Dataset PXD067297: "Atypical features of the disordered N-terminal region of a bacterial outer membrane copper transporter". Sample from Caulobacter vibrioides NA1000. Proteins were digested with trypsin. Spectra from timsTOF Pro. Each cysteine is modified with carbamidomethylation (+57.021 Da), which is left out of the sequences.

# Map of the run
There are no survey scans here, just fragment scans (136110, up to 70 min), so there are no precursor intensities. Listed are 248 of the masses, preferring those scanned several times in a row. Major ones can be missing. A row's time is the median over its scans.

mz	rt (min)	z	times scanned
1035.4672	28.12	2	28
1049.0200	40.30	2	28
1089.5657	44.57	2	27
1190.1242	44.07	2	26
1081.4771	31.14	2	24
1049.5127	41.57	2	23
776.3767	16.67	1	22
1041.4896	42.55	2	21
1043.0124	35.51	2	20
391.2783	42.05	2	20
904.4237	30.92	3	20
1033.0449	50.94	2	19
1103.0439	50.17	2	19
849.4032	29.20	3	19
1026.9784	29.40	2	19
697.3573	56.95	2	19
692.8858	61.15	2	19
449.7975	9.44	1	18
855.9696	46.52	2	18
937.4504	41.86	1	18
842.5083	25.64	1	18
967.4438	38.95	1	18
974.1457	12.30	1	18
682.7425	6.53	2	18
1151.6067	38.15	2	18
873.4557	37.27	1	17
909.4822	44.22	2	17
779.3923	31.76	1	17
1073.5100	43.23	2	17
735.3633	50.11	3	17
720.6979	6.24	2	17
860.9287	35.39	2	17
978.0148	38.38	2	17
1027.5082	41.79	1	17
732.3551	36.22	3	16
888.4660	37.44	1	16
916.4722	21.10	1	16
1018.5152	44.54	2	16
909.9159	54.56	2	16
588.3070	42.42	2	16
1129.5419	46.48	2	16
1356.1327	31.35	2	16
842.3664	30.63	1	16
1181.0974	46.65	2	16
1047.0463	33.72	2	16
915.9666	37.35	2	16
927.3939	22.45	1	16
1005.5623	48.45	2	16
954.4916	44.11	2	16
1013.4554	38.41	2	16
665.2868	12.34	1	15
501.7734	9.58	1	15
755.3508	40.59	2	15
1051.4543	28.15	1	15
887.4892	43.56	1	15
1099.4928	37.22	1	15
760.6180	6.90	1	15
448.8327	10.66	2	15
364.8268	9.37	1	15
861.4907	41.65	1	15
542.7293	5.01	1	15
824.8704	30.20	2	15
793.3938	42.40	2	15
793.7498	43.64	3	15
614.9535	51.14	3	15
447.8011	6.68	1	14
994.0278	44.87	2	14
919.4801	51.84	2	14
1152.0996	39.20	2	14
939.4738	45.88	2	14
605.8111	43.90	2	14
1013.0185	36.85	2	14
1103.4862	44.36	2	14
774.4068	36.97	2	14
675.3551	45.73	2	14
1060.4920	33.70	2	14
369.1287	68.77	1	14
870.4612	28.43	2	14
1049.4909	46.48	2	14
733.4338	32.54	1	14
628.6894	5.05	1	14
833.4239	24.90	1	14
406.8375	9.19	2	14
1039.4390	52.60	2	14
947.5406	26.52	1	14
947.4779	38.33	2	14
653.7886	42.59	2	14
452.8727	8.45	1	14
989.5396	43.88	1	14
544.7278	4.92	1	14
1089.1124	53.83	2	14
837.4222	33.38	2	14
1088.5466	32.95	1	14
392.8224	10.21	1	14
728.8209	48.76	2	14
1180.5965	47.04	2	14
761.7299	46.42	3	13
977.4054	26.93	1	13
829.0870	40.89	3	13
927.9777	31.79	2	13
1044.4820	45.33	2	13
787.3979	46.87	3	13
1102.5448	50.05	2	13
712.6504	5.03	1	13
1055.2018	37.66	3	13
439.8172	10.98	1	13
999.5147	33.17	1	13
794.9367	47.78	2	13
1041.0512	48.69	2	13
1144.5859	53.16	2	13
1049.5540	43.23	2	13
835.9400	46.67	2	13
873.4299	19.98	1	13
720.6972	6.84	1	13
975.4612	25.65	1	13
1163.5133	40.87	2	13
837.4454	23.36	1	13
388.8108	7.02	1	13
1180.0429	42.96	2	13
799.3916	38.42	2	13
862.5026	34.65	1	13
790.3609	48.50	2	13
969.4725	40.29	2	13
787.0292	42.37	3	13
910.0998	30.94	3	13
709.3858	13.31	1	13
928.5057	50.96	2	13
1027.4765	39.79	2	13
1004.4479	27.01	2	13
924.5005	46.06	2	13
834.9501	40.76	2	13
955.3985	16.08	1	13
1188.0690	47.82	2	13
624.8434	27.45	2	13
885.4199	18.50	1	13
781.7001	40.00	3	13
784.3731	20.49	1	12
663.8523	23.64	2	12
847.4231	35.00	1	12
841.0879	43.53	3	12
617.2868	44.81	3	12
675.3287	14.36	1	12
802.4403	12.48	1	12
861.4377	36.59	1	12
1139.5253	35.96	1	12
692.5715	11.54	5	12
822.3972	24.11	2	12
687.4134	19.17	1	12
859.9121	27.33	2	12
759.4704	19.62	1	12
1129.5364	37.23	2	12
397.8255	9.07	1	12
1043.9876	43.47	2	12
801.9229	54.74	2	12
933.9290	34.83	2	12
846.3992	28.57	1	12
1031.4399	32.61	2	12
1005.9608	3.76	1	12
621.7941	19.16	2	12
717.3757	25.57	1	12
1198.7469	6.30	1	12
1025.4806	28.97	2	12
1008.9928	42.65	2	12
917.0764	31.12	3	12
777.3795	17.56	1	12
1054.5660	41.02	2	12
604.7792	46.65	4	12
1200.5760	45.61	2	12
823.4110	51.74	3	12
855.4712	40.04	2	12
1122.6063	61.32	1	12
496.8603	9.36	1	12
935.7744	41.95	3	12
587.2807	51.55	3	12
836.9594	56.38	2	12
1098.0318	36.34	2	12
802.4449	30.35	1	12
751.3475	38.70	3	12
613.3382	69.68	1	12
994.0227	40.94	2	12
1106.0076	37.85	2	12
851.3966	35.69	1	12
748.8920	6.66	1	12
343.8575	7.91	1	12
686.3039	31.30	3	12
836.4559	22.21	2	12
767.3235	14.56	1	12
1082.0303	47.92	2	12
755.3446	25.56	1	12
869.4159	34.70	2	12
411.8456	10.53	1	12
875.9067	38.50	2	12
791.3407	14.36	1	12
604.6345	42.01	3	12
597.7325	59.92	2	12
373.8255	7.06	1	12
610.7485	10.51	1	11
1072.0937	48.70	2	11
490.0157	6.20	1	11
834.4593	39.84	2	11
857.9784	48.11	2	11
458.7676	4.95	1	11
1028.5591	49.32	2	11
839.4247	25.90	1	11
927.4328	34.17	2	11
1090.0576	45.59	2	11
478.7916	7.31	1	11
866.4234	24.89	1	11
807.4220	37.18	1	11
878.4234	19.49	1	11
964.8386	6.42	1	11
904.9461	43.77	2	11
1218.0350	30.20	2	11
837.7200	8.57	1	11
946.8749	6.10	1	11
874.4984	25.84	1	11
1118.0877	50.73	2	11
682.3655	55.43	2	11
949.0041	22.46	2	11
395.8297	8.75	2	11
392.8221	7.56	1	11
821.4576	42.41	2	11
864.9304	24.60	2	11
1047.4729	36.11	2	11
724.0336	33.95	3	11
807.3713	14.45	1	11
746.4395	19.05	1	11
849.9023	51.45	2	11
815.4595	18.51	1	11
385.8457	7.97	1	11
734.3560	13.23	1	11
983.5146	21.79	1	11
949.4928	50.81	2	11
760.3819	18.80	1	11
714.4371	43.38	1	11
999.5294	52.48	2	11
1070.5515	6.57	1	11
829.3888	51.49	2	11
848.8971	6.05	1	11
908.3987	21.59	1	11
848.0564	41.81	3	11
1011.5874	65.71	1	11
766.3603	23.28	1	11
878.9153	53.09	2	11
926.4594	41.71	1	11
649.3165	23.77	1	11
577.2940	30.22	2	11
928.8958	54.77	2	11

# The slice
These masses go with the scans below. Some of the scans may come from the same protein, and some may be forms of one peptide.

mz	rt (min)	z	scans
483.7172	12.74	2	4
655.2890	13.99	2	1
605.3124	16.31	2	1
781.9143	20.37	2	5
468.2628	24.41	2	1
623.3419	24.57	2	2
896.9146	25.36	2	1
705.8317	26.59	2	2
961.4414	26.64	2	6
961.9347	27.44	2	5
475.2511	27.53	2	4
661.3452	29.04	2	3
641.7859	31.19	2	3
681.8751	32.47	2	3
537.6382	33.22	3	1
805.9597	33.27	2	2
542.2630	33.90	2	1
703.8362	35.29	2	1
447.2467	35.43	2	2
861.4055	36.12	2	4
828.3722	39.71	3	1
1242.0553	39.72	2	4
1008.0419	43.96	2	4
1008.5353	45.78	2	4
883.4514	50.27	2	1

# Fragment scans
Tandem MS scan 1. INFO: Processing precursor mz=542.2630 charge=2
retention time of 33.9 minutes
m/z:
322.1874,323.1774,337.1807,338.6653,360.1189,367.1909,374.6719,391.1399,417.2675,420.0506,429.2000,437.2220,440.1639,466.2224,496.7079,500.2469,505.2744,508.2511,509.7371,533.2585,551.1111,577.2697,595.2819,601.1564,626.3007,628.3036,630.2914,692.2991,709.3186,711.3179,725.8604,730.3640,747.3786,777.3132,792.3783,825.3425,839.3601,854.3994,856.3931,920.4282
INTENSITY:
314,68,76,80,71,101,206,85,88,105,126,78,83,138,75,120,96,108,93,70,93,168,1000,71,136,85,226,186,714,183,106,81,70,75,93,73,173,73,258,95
Peptide: GGIFNSADFR
Conf.: high
From: Pentapeptide repeats containing protein (CCNA_01968, A0A0H3CAS8)
Assignments:
- 595.2819: y5
- 709.3186: y6
- 322.1874: y2
- 856.3931: y7
- 630.2914: b7-NH3
- 692.2991: y6-NH3
- 839.3601: y7-NH3
- 577.2697: y5-H2O
- 508.2511: y4
- 533.2585: precursor-H2O++

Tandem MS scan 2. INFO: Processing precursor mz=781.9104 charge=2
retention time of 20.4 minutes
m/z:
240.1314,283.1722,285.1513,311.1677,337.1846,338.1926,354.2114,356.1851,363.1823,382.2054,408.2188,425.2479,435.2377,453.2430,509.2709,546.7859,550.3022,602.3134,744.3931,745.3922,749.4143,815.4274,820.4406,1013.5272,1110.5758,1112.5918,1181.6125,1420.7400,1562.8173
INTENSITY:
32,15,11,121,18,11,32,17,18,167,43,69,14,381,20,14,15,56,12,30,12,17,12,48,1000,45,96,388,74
Peptide: AAPAAAPPTAAAPAASEK
Conf.: high
From: Uncharacterized protein (CCNA_00765, A0A0H3C5I4)
Assignments:
- 1110.5758: y12
- 1420.7400: y16
- 453.2430: b6
- 382.2054: b5
- 311.1677: b4
- 1181.6125: y13
- 1562.8173: precursor
- 425.2479: a6
- 602.3134: y6
- 1013.5272: y11
- 408.2188: y9++
- 240.1314: b3
- 354.2114: a5
- 509.2709: int PPTAAA
- 337.1846: int AAPP
- 363.1823: y3
- 815.4274: y9
- 550.3022: b7
- 435.2377: b6-H2O
- 546.7859: y12-H2O++
- 744.3931: y8

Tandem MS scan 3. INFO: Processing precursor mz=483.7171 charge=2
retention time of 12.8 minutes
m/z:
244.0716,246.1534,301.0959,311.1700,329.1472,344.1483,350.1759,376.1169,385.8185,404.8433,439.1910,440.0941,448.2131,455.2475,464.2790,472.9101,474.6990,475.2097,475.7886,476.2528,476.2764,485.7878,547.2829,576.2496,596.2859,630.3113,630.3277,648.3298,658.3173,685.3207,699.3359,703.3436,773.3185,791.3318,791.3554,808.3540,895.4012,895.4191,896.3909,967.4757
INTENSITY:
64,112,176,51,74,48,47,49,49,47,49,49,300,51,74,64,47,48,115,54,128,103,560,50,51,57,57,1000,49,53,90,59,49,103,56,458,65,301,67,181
Peptide: ASCTVSDAR
Conf.: high
From: Uncharacterized protein (CCNA_00398, A0A0H3C6R0)
Assignments:
- 648.3298: y6
- 547.2829: y5
- 808.3540: y7
- 448.2131: y4
- 301.0959: b3-H2O
- 246.1534: y2
- 791.3318: y7-NH3
- 895.4012: y8
- 630.3277: y6-H2O
- 439.1910: y8-H2O++
- 475.2097: precursor-NH3++

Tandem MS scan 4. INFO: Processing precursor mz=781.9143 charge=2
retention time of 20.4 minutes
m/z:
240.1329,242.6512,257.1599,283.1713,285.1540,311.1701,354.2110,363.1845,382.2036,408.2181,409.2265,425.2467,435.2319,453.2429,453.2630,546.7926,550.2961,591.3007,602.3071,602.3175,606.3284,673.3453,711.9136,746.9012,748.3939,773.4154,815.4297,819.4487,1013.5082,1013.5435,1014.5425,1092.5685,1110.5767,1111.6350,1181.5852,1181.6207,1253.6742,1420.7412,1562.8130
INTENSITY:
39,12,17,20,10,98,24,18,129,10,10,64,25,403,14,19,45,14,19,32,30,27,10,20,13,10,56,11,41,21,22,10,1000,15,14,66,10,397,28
Same precursor as scan 2 and at about the same time. The peaks in common include scan 2's y3, y6, y9, y9++, y11, y12, y13 and y16.
Peptide: AAPAAAPPTAAAPAASEK
Conf.: high
From: Uncharacterized protein (CCNA_00765, A0A0H3C5I4)
Assignments:
- 1110.5767: y12
- 453.2429: b6
- 1420.7412: y16
- 382.2036: b5
- 311.1701: b4
- 1181.6207: y13
- 425.2467: a6
- 815.4297: y9
- 550.2961: b7
- 240.1329: b3
- 602.3175: y6
- 1562.8130: precursor
- 673.3453: y7
- 435.2319: b6-H2O
- 354.2110: a5
- 1014.5425: y11 M+1
- 1013.5435: y11
- 546.7926: y12-H2O++
- 363.1845: y3
- 591.3007: y13++
- 748.3939: b9
- 819.4487: b10
- 1092.5685: y12-H2O
- 408.2181: y9++

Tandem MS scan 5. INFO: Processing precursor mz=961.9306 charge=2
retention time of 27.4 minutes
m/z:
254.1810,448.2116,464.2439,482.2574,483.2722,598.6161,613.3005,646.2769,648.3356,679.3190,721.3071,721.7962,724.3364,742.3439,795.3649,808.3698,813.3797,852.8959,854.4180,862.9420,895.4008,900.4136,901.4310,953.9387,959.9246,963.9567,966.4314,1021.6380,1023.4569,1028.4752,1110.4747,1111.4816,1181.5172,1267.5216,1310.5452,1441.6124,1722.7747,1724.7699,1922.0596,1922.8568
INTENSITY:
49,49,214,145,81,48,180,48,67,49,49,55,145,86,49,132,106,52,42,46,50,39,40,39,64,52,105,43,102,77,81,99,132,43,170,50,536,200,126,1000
Against scan 3, this peptide measures about 956.43 Da heavier. Shared peaks include that scan's y4, y6, y7 and y8.
Peptide: EAPAIMQ(deam)ASGASCTVSDAR
Conf.: medium
Alternatives: EAPALMQ(deam)ASGASCTVSDAR - very low
The I/L forms fit the peaks equally well.
From: Uncharacterized protein (CCNA_00398, A0A0H3C6R0)
Assignments, taking the likeliest candidate:
- 1922.8568: precursor
- 1722.7747: y17
- 464.2439: b5-H2O
- 613.3005: b6
- 1310.5452: y13
- 482.2574: b5
- 724.3364: b7-H2O
- 808.3698: y7
- 1181.5172: y12
- 813.3797: b8
- 966.4314: y9
- 1023.4569: y10
- 1111.4816: y11 M+1
- 742.3439: b7
- 1110.4747: y11
- 1028.4752: b11
- 648.3356: y6
- 852.8959: y17-H2O++
- 895.4008: y8
- 1441.6124: y14
- 721.3071: y14++
- 795.3649: b8-H2O
- 448.2116: y4
- 900.4136: b9

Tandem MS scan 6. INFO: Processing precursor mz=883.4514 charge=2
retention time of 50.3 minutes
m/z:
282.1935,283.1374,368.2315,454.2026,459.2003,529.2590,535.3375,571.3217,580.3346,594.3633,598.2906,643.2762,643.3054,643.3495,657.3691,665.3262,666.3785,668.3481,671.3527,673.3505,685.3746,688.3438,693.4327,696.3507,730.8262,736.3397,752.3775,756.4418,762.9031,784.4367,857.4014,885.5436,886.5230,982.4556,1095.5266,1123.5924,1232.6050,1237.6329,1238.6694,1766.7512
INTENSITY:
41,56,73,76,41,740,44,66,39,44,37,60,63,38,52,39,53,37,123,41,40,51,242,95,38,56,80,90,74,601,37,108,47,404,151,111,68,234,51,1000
Peptide: VGGLACILPGNANPGAGLD
Conf.: low
From: Uncharacterized protein (CCNA_00398, A0A0H3C6R0), if the peptide is right
Assignments:
- 529.2590: y6
- 784.4367: b8
- 982.4556: y11
- 1237.6329: b13
- 671.3527: b7
- 1123.5924: b12
- 756.4418: a8
- 454.2026: int PGNAN
- 643.3054: y7
- 283.1374: int ANP

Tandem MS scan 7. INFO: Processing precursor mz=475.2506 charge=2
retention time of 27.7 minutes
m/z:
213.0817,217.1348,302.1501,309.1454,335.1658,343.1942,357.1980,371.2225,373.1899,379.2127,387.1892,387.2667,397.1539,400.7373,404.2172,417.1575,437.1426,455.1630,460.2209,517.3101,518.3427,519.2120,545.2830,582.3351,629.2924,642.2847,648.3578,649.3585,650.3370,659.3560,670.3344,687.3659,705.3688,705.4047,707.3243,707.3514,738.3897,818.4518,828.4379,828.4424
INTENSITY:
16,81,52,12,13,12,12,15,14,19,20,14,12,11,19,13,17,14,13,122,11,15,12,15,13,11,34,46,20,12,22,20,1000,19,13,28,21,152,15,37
Peptide: MIGMIQTR
Conf.: fairly high
Assignments:
- 705.3688: y6
- 818.4518: y7
- 517.3101: y4
- 217.1348: a2
- 302.1501: b3
- 648.3578: y5
- 687.3659: y6-H2O
- 404.2172: y3
- 373.1899: int MIQ
- 343.1942: int IQT

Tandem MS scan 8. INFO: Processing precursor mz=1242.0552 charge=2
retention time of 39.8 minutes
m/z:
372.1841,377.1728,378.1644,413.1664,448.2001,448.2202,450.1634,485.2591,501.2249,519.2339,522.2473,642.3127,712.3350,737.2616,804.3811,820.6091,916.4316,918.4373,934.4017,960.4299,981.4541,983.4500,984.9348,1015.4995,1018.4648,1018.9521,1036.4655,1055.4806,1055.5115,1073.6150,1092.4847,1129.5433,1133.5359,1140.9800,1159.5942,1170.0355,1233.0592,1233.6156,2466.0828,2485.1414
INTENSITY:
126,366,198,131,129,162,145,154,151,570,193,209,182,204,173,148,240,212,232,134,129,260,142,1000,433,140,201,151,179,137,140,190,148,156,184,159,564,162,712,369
Peptide: AIPCAQAGFVGGGCTMTDAVAAQTE
Conf.: fairly high
From: Uncharacterized protein (CCNA_00398, A0A0H3C6R0)
Assignments:
- 1015.4995: b10
- 519.2339: y5
- 1233.0592: precursor-H2O++
- 1018.4648: y10-H2O
- 377.1728: y3
- 916.4316: b9
- 1036.4655: y10
- 1129.5433: b12
- 712.3350: b7
- 1055.5115: b11-NH3
- 804.3811: y8
- 501.2249: y5-H2O
- 448.2001: y4
- 372.1841: int AAQT

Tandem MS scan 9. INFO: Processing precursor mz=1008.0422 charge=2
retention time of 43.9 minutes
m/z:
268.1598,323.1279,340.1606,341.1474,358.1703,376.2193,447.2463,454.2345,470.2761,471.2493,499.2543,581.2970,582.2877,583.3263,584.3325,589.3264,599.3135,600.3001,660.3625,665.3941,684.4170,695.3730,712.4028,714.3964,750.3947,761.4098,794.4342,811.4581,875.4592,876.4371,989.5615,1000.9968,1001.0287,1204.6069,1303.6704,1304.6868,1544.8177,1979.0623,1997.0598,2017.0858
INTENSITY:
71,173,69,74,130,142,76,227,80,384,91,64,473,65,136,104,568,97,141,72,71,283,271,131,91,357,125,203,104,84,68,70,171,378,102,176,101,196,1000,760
Peptide: QTQLQIVDTLNTAAAAAGTK
Conf.: high
From: Uncharacterized protein (CCNA_00398, A0A0H3C6R0)
Assignments:
- 599.3135: b5
- 582.2877: b5-NH3
- 471.2493: b4
- 1204.6069: y13
- 761.4098: y9
- 695.3730: b6-NH3
- 712.4028: b6
- 454.2345: b4-NH3
- 811.4581: b7
- 376.2193: y4
- 660.3625: y8
- 358.1703: b3
- 794.4342: b7-NH3
- 875.4592: y10
- 589.3264: y7
- 1303.6704: y14
- 1544.8177: y16
- 447.2463: y5
- 341.1474: b3-NH3
- 340.1606: b3-H2O
- 581.2970: b5-H2O

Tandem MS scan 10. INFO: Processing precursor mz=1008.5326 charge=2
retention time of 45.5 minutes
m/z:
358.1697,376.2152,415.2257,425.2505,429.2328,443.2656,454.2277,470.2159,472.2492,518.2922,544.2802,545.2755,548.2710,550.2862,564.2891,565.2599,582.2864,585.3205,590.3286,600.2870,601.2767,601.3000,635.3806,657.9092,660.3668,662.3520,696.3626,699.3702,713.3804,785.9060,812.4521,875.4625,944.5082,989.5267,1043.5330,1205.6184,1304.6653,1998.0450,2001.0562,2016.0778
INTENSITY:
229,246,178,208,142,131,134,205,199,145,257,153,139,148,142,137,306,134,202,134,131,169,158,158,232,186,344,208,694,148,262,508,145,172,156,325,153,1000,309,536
Compared with scan 9, this peptide measures about 0.98 Da heavier. The peaks in common include that scan's b3, y4, y8 and y10. Moved by the same mass: scan 9's b5 to 600.2870, b6 to 713.3804, b7 to 812.4521.
Peptide: QTQLQ(deam)IVDTLNTAAAAAGTK
Conf.: medium
Alternatives: QTQ(deam)LQIVDTLNTAAAAAGTK - very low
Too few site-determining ions to place the modification firmly.
From: Uncharacterized protein (CCNA_00398, A0A0H3C6R0)
Assignments, taking the likeliest candidate:
- 713.3804: b6
- 875.4625: y10
- 696.3626: b6-NH3
- 582.2864: b5-H2O
- 812.4521: b7
- 376.2152: y4
- 660.3668: y8
- 358.1697: b3
- 518.2922: y6
- 944.5082: y19++
- 429.2328: y10-H2O++
- 454.2277: b4-NH3
- 600.2870: b5

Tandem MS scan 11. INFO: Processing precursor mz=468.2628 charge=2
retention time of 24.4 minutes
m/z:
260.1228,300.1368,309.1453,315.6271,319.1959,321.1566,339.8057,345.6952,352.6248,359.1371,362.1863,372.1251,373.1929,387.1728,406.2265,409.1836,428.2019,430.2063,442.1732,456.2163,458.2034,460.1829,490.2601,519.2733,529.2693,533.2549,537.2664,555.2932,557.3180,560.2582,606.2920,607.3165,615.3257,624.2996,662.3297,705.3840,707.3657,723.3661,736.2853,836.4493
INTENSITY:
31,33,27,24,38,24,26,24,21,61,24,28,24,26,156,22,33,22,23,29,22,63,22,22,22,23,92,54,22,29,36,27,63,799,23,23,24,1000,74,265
Peptide: VLVSMSATK
Conf.: high
From: Putative outer membrane protein CC_0351 (CC_0351, Q9AB80)
Assignments:
- 723.3661: y7
- 624.2996: y6
- 836.4493: y8
- 406.2265: y4
- 537.2664: y5
- 319.1959: y3
- 606.2920: y6-H2O
- 260.1228: int SAT
- 362.1863: y7++

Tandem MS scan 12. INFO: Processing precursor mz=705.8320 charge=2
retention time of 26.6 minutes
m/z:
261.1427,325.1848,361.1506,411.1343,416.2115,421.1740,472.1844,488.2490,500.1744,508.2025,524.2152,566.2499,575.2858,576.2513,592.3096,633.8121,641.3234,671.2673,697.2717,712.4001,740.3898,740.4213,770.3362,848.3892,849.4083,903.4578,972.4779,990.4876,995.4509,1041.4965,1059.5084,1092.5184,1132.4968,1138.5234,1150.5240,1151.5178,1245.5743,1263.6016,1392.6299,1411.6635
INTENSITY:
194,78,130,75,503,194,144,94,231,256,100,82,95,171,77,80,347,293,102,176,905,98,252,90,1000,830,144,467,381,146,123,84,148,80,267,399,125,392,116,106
Peptide: KDTAPQVYSCLE
Conf.: high
From: Uncharacterized protein (CCNA_00398, A0A0H3C6R0)
Assignments:
- 740.3898: b7
- 903.4578: b8
- 416.2115: b4
- 990.4876: b9
- 1263.6016: b11
- 995.4509: y8
- 641.3234: b6
- 671.2673: y5
- 1150.5240: b10
- 508.2025: y4
- 770.3362: y6
- 261.1427: y2
- 421.1740: y3
- 712.4001: a7
- 1132.4968: b10-H2O
- 972.4779: b9-H2O
- 361.1506: int SCL
- 1245.5743: b11-H2O
- 524.2152: int YSCL
- 488.2490: int PQVY
- 325.1848: int PQV
- 411.1343: int YSC

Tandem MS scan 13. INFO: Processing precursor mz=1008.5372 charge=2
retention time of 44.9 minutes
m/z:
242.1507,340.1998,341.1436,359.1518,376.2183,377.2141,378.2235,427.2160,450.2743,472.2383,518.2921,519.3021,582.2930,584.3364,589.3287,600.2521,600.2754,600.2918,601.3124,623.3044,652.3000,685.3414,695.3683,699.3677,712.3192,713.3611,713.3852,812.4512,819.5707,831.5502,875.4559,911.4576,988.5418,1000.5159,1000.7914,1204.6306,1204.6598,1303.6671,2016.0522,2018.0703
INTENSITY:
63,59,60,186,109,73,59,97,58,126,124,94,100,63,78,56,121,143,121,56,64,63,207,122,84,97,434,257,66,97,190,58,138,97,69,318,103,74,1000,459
Against scan 9, the neutral mass is about 0.99 Da heavier. Recurring here: that scan's y4, y7, y10, y13 and y14. Moved by the same mass: that scan's b3 to 359.1518, b4 to 472.2383, b5 to 600.2918, b6 to 713.3852, b7 to 812.4512.
Peptide: Q(deam)TQLQIVDTLNTAAAAAGTK
Conf.: medium
Alternatives: QTQ(deam)LQIVDTLNTAAAAAGTK - very low
Too few site-determining ions to place the modification firmly.
From: Uncharacterized protein (CCNA_00398, A0A0H3C6R0)
Assignments, taking the likeliest candidate:
- 2016.0522: precursor
- 713.3852: b6
- 1204.6306: y13
- 812.4512: b7
- 695.3683: b6-H2O
- 875.4559: y10
- 359.1518: b3
- 600.2918: b5
- 988.5418: y11
- 472.2383: b4
- 518.2921: y6
- 376.2183: y4
- 582.2930: b5-H2O
- 589.3287: y7
- 1303.6671: y14
- 242.1507: int QL
- 341.1436: b3-H2O

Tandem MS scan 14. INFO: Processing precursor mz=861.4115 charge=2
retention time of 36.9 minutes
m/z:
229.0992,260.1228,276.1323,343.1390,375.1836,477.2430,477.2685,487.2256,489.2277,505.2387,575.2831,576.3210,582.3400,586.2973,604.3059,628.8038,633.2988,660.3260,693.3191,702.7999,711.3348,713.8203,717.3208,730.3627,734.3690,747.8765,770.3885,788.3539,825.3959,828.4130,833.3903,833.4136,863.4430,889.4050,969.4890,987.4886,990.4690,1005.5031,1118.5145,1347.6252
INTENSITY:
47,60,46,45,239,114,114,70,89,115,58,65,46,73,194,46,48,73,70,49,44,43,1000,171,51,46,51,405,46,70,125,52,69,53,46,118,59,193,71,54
Peptide: GGAGYVVQTTAPMNIGGE
Conf.: fairly high
From: Uncharacterized protein (CCNA_00398, A0A0H3C6R0)
Assignments:
- 717.3208: y7
- 788.3539: y8
- 375.1836: y4
- 604.3059: b7
- 1005.5031: b11
- 987.4886: b11-H2O
- 505.2387: b6
- 477.2430: a6
- 489.2277: y5
- 586.2973: b7-H2O
- 1118.5145: y11
- 487.2256: b6-H2O
- 990.4690: y10
- 1347.6252: b14
- 889.4050: y9
- 833.4136: b9
- 229.0992: int PM

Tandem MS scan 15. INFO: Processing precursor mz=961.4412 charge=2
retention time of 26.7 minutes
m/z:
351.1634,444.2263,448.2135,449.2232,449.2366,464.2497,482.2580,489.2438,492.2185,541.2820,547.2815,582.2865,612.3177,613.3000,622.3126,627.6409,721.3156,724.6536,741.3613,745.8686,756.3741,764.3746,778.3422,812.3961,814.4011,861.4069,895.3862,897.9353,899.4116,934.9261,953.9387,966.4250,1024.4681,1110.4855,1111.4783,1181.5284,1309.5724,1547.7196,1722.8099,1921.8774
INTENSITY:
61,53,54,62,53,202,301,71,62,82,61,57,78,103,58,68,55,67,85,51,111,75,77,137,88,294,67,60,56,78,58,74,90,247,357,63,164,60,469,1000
Compared with scan 3, this peptide measures about 955.45 Da heavier. The peaks in common include scan 3's y4, y5 and y8.
Peptide: EAPAIMQASGASCTVSDAR
Conf.: medium
Alternatives: EAPALMQASGASCTVSDAR - very low
The I/L forms fit the peaks equally well.
From: Uncharacterized protein (CCNA_00398, A0A0H3C6R0)
Assignments, taking the likeliest candidate:
- 1921.8774: precursor
- 482.2580: b5
- 861.4069: y17++
- 1110.4855: y11
- 464.2497: b5-H2O
- 1309.5724: y13
- 812.3961: b8
- 613.3000: b6
- 741.3613: b7
- 541.2820: int PAIMQ
- 612.3177: int PAIMQA
- 966.4250: y9
- 895.3862: y8
- 1181.5284: y12
- 351.1634: b4-H2O
- 547.2815: y5
- 899.4116: b9
- 448.2135: y4
- 444.2263: int AIMQ

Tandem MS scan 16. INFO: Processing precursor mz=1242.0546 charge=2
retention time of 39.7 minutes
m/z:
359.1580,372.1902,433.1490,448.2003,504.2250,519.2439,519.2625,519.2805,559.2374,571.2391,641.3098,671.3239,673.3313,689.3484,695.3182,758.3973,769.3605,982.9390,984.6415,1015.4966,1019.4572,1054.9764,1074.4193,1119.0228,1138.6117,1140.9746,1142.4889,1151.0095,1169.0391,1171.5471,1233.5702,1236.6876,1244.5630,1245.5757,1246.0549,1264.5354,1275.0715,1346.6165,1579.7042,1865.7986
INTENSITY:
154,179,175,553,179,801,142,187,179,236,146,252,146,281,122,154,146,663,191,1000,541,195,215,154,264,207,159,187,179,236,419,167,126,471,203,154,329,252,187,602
The same precursor as scan 8 and at about the same time. Recurring here: that scan's b10, y4 and y5.
Peptide: AIPCAQAGFVGGGCTMTDAVAAQTE
Conf.: fairly high
From: Uncharacterized protein (CCNA_00398, A0A0H3C6R0)
Assignments:
- 1015.4966: b10
- 519.2439: y5
- 1865.7986: b19
- 448.2003: y4
- 689.3484: y7
- 671.3239: y7-H2O
- 1346.6165: b14
- 372.1902: int AAQT
- 359.1580: y3-H2O
- 641.3098: b6
- 769.3605: b8
- 695.3182: b7-NH3

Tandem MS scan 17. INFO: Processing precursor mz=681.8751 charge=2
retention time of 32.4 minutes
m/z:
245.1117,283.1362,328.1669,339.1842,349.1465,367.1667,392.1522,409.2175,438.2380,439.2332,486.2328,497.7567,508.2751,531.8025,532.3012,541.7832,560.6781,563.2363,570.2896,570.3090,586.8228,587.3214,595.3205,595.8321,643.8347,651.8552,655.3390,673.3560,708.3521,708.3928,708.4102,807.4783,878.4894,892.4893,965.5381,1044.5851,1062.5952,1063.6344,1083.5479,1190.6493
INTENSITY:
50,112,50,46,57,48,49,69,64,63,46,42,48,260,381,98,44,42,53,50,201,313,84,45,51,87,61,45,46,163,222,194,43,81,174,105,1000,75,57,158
Peptide: ATQPSAVLSVAYR
Conf.: high
From: Putative outer membrane protein CC_0351 (CC_0351, Q9AB80)
Assignments:
- 1062.5952: y10
- 587.3214: y11-NH3++
- 531.8025: y10++
- 708.4102: y6
- 586.8228: y11-H2O++
- 807.4783: y7
- 965.5381: y9
- 1190.6493: y11
- 283.1362: b3-H2O
- 1044.5851: y10-H2O
- 595.3205: y5
- 409.2175: y3
- 655.3390: b7
- 595.8321: y11++
- 673.3560: precursor-NH3++

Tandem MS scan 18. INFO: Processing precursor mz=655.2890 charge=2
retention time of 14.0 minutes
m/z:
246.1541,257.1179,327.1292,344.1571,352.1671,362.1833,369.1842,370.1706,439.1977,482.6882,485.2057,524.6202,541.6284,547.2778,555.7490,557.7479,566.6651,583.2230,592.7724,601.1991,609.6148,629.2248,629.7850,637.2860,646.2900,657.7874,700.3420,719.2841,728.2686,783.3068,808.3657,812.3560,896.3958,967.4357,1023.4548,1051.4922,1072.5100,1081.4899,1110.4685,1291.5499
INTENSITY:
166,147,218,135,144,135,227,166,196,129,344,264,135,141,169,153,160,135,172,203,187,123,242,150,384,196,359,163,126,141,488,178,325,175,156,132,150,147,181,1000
Against scan 3, this peptide measures about 343.14 Da heavier. Shared peaks include that scan's y2, y5 and y7.
Peptide: QASGASCTVSDAR
Conf.: high
From: Uncharacterized protein (CCNA_00398, A0A0H3C6R0)
Assignments:
- 808.3657: y7
- 646.2900: precursor-H2O++
- 485.2057: b6-NH3
- 327.1292: b4-NH3
- 439.1977: y8-H2O++
- 1110.4685: y11
- 555.7490: y11++
- 246.1541: y2
- 1023.4548: y10
- 547.2778: y5
- 344.1571: b4

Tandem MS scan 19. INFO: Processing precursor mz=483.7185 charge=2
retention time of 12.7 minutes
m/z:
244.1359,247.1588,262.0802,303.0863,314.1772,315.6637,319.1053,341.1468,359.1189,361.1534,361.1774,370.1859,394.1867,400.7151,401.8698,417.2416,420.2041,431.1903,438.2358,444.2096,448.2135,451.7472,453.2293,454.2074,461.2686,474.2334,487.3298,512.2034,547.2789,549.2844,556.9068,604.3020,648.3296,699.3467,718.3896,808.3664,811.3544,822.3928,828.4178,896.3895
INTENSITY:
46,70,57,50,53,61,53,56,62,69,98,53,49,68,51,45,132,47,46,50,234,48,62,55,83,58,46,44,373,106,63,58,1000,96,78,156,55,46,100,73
Same precursor as scan 3 and at about the same time. Shared peaks include that scan's y4, y5, y6 and y7.
Peptide: ASCTVSDAR
Conf.: high
From: Uncharacterized protein (CCNA_00398, A0A0H3C6R0)
Assignments:
- 648.3296: y6
- 547.2789: y5
- 448.2135: y4
- 808.3664: y7
- 361.1774: y3
- 361.1534: int CTV
- 315.6637: y6-H2O++
- 319.1053: b3
- 431.1903: y4-NH3

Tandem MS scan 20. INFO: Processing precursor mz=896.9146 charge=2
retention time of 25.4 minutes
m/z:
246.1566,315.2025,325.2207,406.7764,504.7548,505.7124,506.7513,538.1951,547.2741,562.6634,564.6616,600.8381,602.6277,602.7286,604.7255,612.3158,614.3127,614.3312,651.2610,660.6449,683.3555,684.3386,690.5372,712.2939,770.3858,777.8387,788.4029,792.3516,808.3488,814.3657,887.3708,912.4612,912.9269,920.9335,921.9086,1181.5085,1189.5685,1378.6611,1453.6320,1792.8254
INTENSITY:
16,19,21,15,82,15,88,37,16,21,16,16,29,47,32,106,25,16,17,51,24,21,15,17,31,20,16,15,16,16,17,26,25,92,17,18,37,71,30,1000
Compared with scan 18, this peptide measures about 483.25 Da heavier. Recurring here: scan 18's y2, y5 and y7.
Peptide: APAIMQASGASCTVSDAR
Conf.: low
Alternatives: APALMQASGASCTVSDAR - very low
The I/L forms fit the peaks equally well.
From: Uncharacterized protein (CCNA_00398, A0A0H3C6R0), if the peptide is right
Assignments, taking the likeliest candidate:
- 1792.8254: precursor
- 612.3158: b6
- 770.3858: b8
- 683.3555: b7
- 1181.5085: y12
- 712.2939: y14-NH3++
- 808.3488: y7
- 246.1566: y2
- 547.2741: y5

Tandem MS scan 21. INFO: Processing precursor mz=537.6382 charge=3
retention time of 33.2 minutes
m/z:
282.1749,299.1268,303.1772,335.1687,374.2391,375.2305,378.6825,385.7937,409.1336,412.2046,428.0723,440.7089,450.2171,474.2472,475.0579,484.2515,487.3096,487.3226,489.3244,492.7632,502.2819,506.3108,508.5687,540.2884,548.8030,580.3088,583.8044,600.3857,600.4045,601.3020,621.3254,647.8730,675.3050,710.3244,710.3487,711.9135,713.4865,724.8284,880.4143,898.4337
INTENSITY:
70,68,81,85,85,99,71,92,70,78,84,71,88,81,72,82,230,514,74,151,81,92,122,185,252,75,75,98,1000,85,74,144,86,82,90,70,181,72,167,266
Peptide: TSKPEGPSNIILAVGK
Conf.: fairly high
From: NAD/NADH-dependent eicosanoid dehydrogenase (CCNA_02095, A0A0H3C864)
Assignments:
- 600.4045: y6
- 487.3226: y5
- 898.4337: b9
- 713.4865: y7
- 880.4143: b9-H2O
- 647.8730: y13++
- 506.3108: y10++
- 374.2391: y4
- 440.7089: b9-H2O++
- 711.9135: y14++

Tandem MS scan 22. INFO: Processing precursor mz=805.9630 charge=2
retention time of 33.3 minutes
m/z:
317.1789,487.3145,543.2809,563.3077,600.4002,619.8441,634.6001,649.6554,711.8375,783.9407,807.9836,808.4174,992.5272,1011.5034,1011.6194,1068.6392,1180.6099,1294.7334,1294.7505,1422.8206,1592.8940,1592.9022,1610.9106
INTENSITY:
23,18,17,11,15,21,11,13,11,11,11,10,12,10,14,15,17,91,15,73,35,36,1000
Peptide: TSKPEGPSNIILAVGK
Conf.: fairly high
From: NAD/NADH-dependent eicosanoid dehydrogenase (CCNA_02095, A0A0H3C864)
Assignments:
- 1294.7334: y13
- 1422.8206: y14
- 317.1789: b3
- 487.3145: y5
- 543.2809: b5
- 1068.6392: y11
- 600.4002: y6
- 1011.6194: y10
- 1011.5034: b10

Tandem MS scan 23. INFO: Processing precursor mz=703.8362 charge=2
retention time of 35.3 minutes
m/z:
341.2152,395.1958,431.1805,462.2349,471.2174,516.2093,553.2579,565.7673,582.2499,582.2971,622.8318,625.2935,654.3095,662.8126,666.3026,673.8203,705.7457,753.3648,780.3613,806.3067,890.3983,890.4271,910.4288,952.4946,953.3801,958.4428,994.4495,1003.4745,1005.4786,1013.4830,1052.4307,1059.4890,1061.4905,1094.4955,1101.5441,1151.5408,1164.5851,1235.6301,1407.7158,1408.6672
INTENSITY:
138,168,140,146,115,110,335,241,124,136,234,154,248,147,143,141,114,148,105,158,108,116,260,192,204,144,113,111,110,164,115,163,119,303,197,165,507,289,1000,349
Peptide: GYIYQQTSATGAF
Conf.: medium
From: Uncharacterized protein (CCNA_00398, A0A0H3C6R0), if the peptide is right
Assignments:
- 553.2579: y6
- 910.4288: y9
- 654.3095: y7
- 395.1958: y4
- 625.2935: b5
- 753.3648: b6
- 994.4495: b9-H2O

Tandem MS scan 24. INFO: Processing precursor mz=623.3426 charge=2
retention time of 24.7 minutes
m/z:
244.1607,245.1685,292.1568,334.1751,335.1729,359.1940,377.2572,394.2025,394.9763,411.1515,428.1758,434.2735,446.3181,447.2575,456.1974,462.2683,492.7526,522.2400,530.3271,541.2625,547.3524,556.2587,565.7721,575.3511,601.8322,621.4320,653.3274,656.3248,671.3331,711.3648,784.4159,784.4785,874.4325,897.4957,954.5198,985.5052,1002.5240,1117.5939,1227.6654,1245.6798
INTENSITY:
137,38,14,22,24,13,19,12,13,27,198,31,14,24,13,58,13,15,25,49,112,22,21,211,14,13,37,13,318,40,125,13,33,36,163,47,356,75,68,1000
Peptide: KYGLLPTNDPK
Conf.: high
From: Uncharacterized protein (CCNA_00398, A0A0H3C6R0)
Assignments:
- 1245.6798: precursor
- 1002.5240: b9
- 671.3331: y6
- 575.3511: b5
- 428.1758: int PTND
- 954.5198: y9
- 244.1607: y2
- 784.4159: y7
- 1117.5939: y10
- 462.2683: b4
- 985.5052: b9-NH3
- 653.3274: y6-H2O
- 897.4957: y8
- 434.2735: a4
- 447.2575: int YGLL
- 334.1751: int YGL
- 492.7526: b9-H2O++
- 359.1940: y3

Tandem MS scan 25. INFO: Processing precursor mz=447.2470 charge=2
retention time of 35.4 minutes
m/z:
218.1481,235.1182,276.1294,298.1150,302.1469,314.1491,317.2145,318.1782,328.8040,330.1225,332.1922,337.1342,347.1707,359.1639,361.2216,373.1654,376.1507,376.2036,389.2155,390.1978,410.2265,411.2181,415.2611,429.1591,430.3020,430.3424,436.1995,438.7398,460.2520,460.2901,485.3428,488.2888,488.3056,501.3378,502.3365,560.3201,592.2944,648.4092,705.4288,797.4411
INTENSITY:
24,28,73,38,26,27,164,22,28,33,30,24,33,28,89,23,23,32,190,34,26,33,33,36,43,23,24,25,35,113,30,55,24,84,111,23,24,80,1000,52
Peptide: GMGFALVAK
Conf.: high
From: Uncharacterized protein (CCNA_00398, A0A0H3C6R0)
Assignments:
- 705.4288: y7
- 389.2155: int GFAL
- 317.2145: y3
- 501.3378: y5
- 648.4092: y6
- 430.3020: y4
- 410.2265: y8-NH3++
- 438.7398: precursor-NH3++
- 218.1481: y2

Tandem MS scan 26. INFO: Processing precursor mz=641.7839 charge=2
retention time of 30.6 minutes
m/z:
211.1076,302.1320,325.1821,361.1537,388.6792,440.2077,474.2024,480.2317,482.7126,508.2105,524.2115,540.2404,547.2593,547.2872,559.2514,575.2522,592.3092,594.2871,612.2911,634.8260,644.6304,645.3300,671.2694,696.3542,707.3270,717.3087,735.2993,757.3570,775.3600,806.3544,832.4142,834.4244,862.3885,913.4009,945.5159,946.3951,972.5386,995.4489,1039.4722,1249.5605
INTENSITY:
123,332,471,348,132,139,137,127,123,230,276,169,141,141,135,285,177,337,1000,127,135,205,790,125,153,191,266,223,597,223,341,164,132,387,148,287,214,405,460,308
Relative to scan 12, the neutral mass is about 128.10 Da lighter. Shared peaks include scan 12's y4, y5 and y8. Shifted by that mass: scan 12's b7 to 612.2911 (b6 here), b8 to 775.3600 (b7 here), b9 to 862.3885 (b8 here).
Peptide: DTAPQVYSCLE
Conf.: medium
From: Uncharacterized protein (CCNA_00398, A0A0H3C6R0), if the peptide is right
Assignments:
- 612.2911: b6
- 671.2694: y5
- 775.3600: b7
- 995.4489: y8
- 361.1537: int SCL
- 594.2871: b6-H2O
- 508.2105: y4
- 757.3570: b7-H2O
- 862.3885: b8

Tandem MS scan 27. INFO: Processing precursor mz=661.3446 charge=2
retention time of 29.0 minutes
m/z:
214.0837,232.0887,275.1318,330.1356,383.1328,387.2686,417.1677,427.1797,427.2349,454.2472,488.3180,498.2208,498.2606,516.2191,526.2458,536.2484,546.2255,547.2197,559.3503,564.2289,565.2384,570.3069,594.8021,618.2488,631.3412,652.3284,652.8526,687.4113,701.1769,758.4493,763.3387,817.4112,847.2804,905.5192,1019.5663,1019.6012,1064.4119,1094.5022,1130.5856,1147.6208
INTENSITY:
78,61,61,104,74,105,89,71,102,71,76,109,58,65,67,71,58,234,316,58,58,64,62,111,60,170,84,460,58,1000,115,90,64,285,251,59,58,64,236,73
Peptide: SSGANFAQATLVR
Conf.: high
From: Pentapeptide repeats containing protein (CCNA_01968, A0A0H3CAS8)
Assignments:
- 758.4493: y7
- 687.4113: y6
- 559.3503: y5
- 905.5192: y8
- 1019.5663: y9
- 1130.5856: y11-NH3
- 547.2197: b6-NH3
- 652.3284: precursor-H2O++
- 763.3387: b8
- 618.2488: b7-NH3
- 387.2686: y3
- 417.1677: b5
- 214.0837: b3-H2O
- 488.3180: y4
- 1147.6208: y11
- 232.0887: b3
- 546.2255: b6-H2O

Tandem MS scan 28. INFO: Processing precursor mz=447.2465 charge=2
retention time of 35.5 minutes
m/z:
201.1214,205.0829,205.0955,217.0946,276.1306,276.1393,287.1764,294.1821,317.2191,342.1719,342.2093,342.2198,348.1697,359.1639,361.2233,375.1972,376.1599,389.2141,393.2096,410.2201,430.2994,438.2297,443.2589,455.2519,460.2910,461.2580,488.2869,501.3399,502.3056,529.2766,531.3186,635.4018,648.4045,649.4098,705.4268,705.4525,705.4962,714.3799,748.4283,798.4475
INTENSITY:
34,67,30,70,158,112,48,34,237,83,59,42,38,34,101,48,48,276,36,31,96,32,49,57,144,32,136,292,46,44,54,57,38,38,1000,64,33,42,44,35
The same precursor as scan 25 and at about the same time. Shared peaks include that scan's y3, y4, y5, y6 and y7.
Peptide: GMGFALVAK
Conf.: high
From: Uncharacterized protein (CCNA_00398, A0A0H3C6R0)
Assignments:
- 705.4268: y7
- 501.3399: y5
- 389.2141: int GFAL
- 317.2191: y3
- 430.2994: y4
- 648.4045: y6
- 201.1214: y2-NH3
- 410.2201: y8-NH3++
- 205.0955: int GF

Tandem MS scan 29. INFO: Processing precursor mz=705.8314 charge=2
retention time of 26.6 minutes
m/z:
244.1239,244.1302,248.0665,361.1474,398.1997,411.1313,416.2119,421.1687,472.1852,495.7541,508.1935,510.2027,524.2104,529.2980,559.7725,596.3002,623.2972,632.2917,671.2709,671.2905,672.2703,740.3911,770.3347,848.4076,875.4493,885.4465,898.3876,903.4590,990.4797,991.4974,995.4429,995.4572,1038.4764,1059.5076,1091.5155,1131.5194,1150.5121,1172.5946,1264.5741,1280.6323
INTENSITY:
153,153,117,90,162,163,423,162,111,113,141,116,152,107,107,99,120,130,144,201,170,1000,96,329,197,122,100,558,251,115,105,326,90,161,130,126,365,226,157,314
The same precursor as scan 12 and at about the same time. The peaks in common include that scan's b7, b8, b9, b10, y3, y5, y6 and y8.
Peptide: KDTAPQVYSCLE
Conf.: high
From: Uncharacterized protein (CCNA_00398, A0A0H3C6R0)
Assignments:
- 740.3911: b7
- 903.4590: b8
- 416.2119: b4
- 1150.5121: b10
- 995.4572: y8
- 990.4797: b9
- 411.1313: int YSC
- 398.1997: b4-H2O
- 421.1687: y3
- 1264.5741: y11-H2O
- 244.1302: b2
- 671.2709: y5
- 885.4465: b8-H2O
- 623.2972: b11-H2O++
- 248.0665: int SC
- 510.2027: int VYSC
- 495.7541: b9++
- 898.3876: y7
- 770.3347: y6

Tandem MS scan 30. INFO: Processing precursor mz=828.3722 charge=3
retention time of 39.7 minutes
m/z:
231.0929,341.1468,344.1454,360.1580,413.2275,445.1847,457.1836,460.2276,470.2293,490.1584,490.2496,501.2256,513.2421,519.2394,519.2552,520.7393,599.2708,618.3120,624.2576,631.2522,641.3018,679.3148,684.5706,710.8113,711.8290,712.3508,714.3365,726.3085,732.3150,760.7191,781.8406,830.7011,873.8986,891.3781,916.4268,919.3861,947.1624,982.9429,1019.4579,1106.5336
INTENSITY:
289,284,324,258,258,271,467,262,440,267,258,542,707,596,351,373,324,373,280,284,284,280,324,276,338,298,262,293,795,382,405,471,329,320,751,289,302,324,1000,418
The same neutral mass as scan 8, in a different charge state and at about the same time. The peaks in common include that scan's b7, b9 and y5.
Peptide: AIPCAQAGFVGGGCTMTDAVAAQTE
Conf.: fairly high
From: Uncharacterized protein (CCNA_00398, A0A0H3C6R0)
Assignments:
- 916.4268: b9
- 513.2421: b5
- 519.2394: y5
- 501.2256: y5-H2O
- 457.1836: int PCAQ
- 618.3120: y6
- 712.3508: b7
- 231.0929: y2-H2O
- 641.3018: b6

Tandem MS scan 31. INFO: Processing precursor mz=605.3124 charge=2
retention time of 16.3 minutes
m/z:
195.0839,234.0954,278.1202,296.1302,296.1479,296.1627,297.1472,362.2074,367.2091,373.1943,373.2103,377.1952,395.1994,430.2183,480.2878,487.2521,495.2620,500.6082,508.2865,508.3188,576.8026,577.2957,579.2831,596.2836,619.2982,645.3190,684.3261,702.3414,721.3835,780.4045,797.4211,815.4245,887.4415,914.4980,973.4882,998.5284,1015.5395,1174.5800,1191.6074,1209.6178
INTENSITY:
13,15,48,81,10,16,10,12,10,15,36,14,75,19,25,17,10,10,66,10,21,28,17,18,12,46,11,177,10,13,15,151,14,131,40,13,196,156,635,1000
Peptide: GHTVIGSAGGPEK
Conf.: high
From: NAD/NADH-dependent eicosanoid dehydrogenase (CCNA_02095, A0A0H3C864)
Assignments:
- 1209.6178: precursor
- 1015.5395: y11
- 702.3414: y8
- 815.4245: y9
- 914.4980: y10
- 296.1302: b3
- 395.1994: b4
- 508.2865: b5
- 278.1202: b3-H2O
- 645.3190: y7
- 373.2103: y3
- 576.8026: y12++
- 487.2521: y5
- 797.4211: y9-H2O
- 377.1952: b4-H2O
- 195.0839: b2
- 780.4045: b9
- 998.5284: y11-NH3
- 684.3261: y8-H2O
- 367.2091: a4

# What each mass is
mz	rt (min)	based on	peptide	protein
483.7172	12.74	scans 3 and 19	ASCTVSDAR	Uncharacterized protein (A0A0H3C6R0)
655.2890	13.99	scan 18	QASGASCTVSDAR	Uncharacterized protein (A0A0H3C6R0)
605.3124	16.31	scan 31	GHTVIGSAGGPEK	NAD/NADH-dependent eicosanoid dehydrogenase (A0A0H3C864)
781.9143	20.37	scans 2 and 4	AAPAAAPPTAAAPAASEK	Uncharacterized protein (A0A0H3C5I4)
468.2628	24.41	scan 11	VLVSMSATK	CC_0351
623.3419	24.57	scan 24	KYGLLPTNDPK	Uncharacterized protein (A0A0H3C6R0)
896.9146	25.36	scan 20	APAIMQASGASCTVSDAR (uncertain)	Uncharacterized protein (A0A0H3C6R0), if the peptide is right
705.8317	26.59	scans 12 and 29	KDTAPQVYSCLE	Uncharacterized protein (A0A0H3C6R0)
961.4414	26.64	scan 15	EAPAIMQASGASCTVSDAR (I or L uncertain)	Uncharacterized protein (A0A0H3C6R0)
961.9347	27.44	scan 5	EAPAIMQ(deam)ASGASCTVSDAR (I or L uncertain)	Uncharacterized protein (A0A0H3C6R0)
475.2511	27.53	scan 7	MIGMIQTR	-
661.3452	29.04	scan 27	SSGANFAQATLVR	Pentapeptide repeats containing protein (A0A0H3CAS8)
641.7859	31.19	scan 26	DTAPQVYSCLE (uncertain)	Uncharacterized protein (A0A0H3C6R0), if the peptide is right
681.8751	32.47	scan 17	ATQPSAVLSVAYR	CC_0351
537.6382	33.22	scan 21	TSKPEGPSNIILAVGK	NAD/NADH-dependent eicosanoid dehydrogenase (A0A0H3C864)
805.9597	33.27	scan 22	TSKPEGPSNIILAVGK	NAD/NADH-dependent eicosanoid dehydrogenase (A0A0H3C864)
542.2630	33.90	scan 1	GGIFNSADFR	Pentapeptide repeats containing protein (A0A0H3CAS8)
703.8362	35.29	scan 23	GYIYQQTSATGAF (uncertain)	Uncharacterized protein (A0A0H3C6R0), if the peptide is right
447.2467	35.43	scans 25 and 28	GMGFALVAK	Uncharacterized protein (A0A0H3C6R0)
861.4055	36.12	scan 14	GGAGYVVQTTAPMNIGGE	Uncharacterized protein (A0A0H3C6R0)
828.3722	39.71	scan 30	AIPCAQAGFVGGGCTMTDAVAAQTE	Uncharacterized protein (A0A0H3C6R0)
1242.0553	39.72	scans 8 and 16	AIPCAQAGFVGGGCTMTDAVAAQTE	Uncharacterized protein (A0A0H3C6R0)
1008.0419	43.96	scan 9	QTQLQIVDTLNTAAAAAGTK	Uncharacterized protein (A0A0H3C6R0)
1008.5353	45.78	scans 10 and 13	Q(deam)TQLQIVDTLNTAAAAAGTK (site uncertain)	Uncharacterized protein (A0A0H3C6R0)
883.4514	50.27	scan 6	VGGLACILPGNANPGAGLD (uncertain)	Uncharacterized protein (A0A0H3C6R0), if the peptide is right

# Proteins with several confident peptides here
- Scans 1 and 27: 2 peptides of Pentapeptide repeats containing protein (CCNA_01968, A0A0H3CAS8). These scans cover residues 116-128 and 203-212 of its 289 residues.
- Scans 3, 5, 8, 9, 10, 12, 13, 14, 15, 16, 18, 19, 24, 25, 28, 29 and 30: 9 peptides of Uncharacterized protein (CCNA_00398, A0A0H3C6R0). These scans cover residues 49-67, 87-107, 168-185, 208-227, 269-293 and 313-323 of its 452 residues. Scans 6, 20, 23 and 26 may belong here too.
- Scans 11 and 17: 2 peptides of Putative outer membrane protein CC_0351 (CC_0351, Q9AB80). These scans cover residues 126-134 and 241-253 of its 254 residues.
- Scans 21, 22 and 31: 2 peptides of NAD/NADH-dependent eicosanoid dehydrogenase (CCNA_02095, A0A0H3C864). These scans cover residues 178-190 and 260-275 of its 341 residues.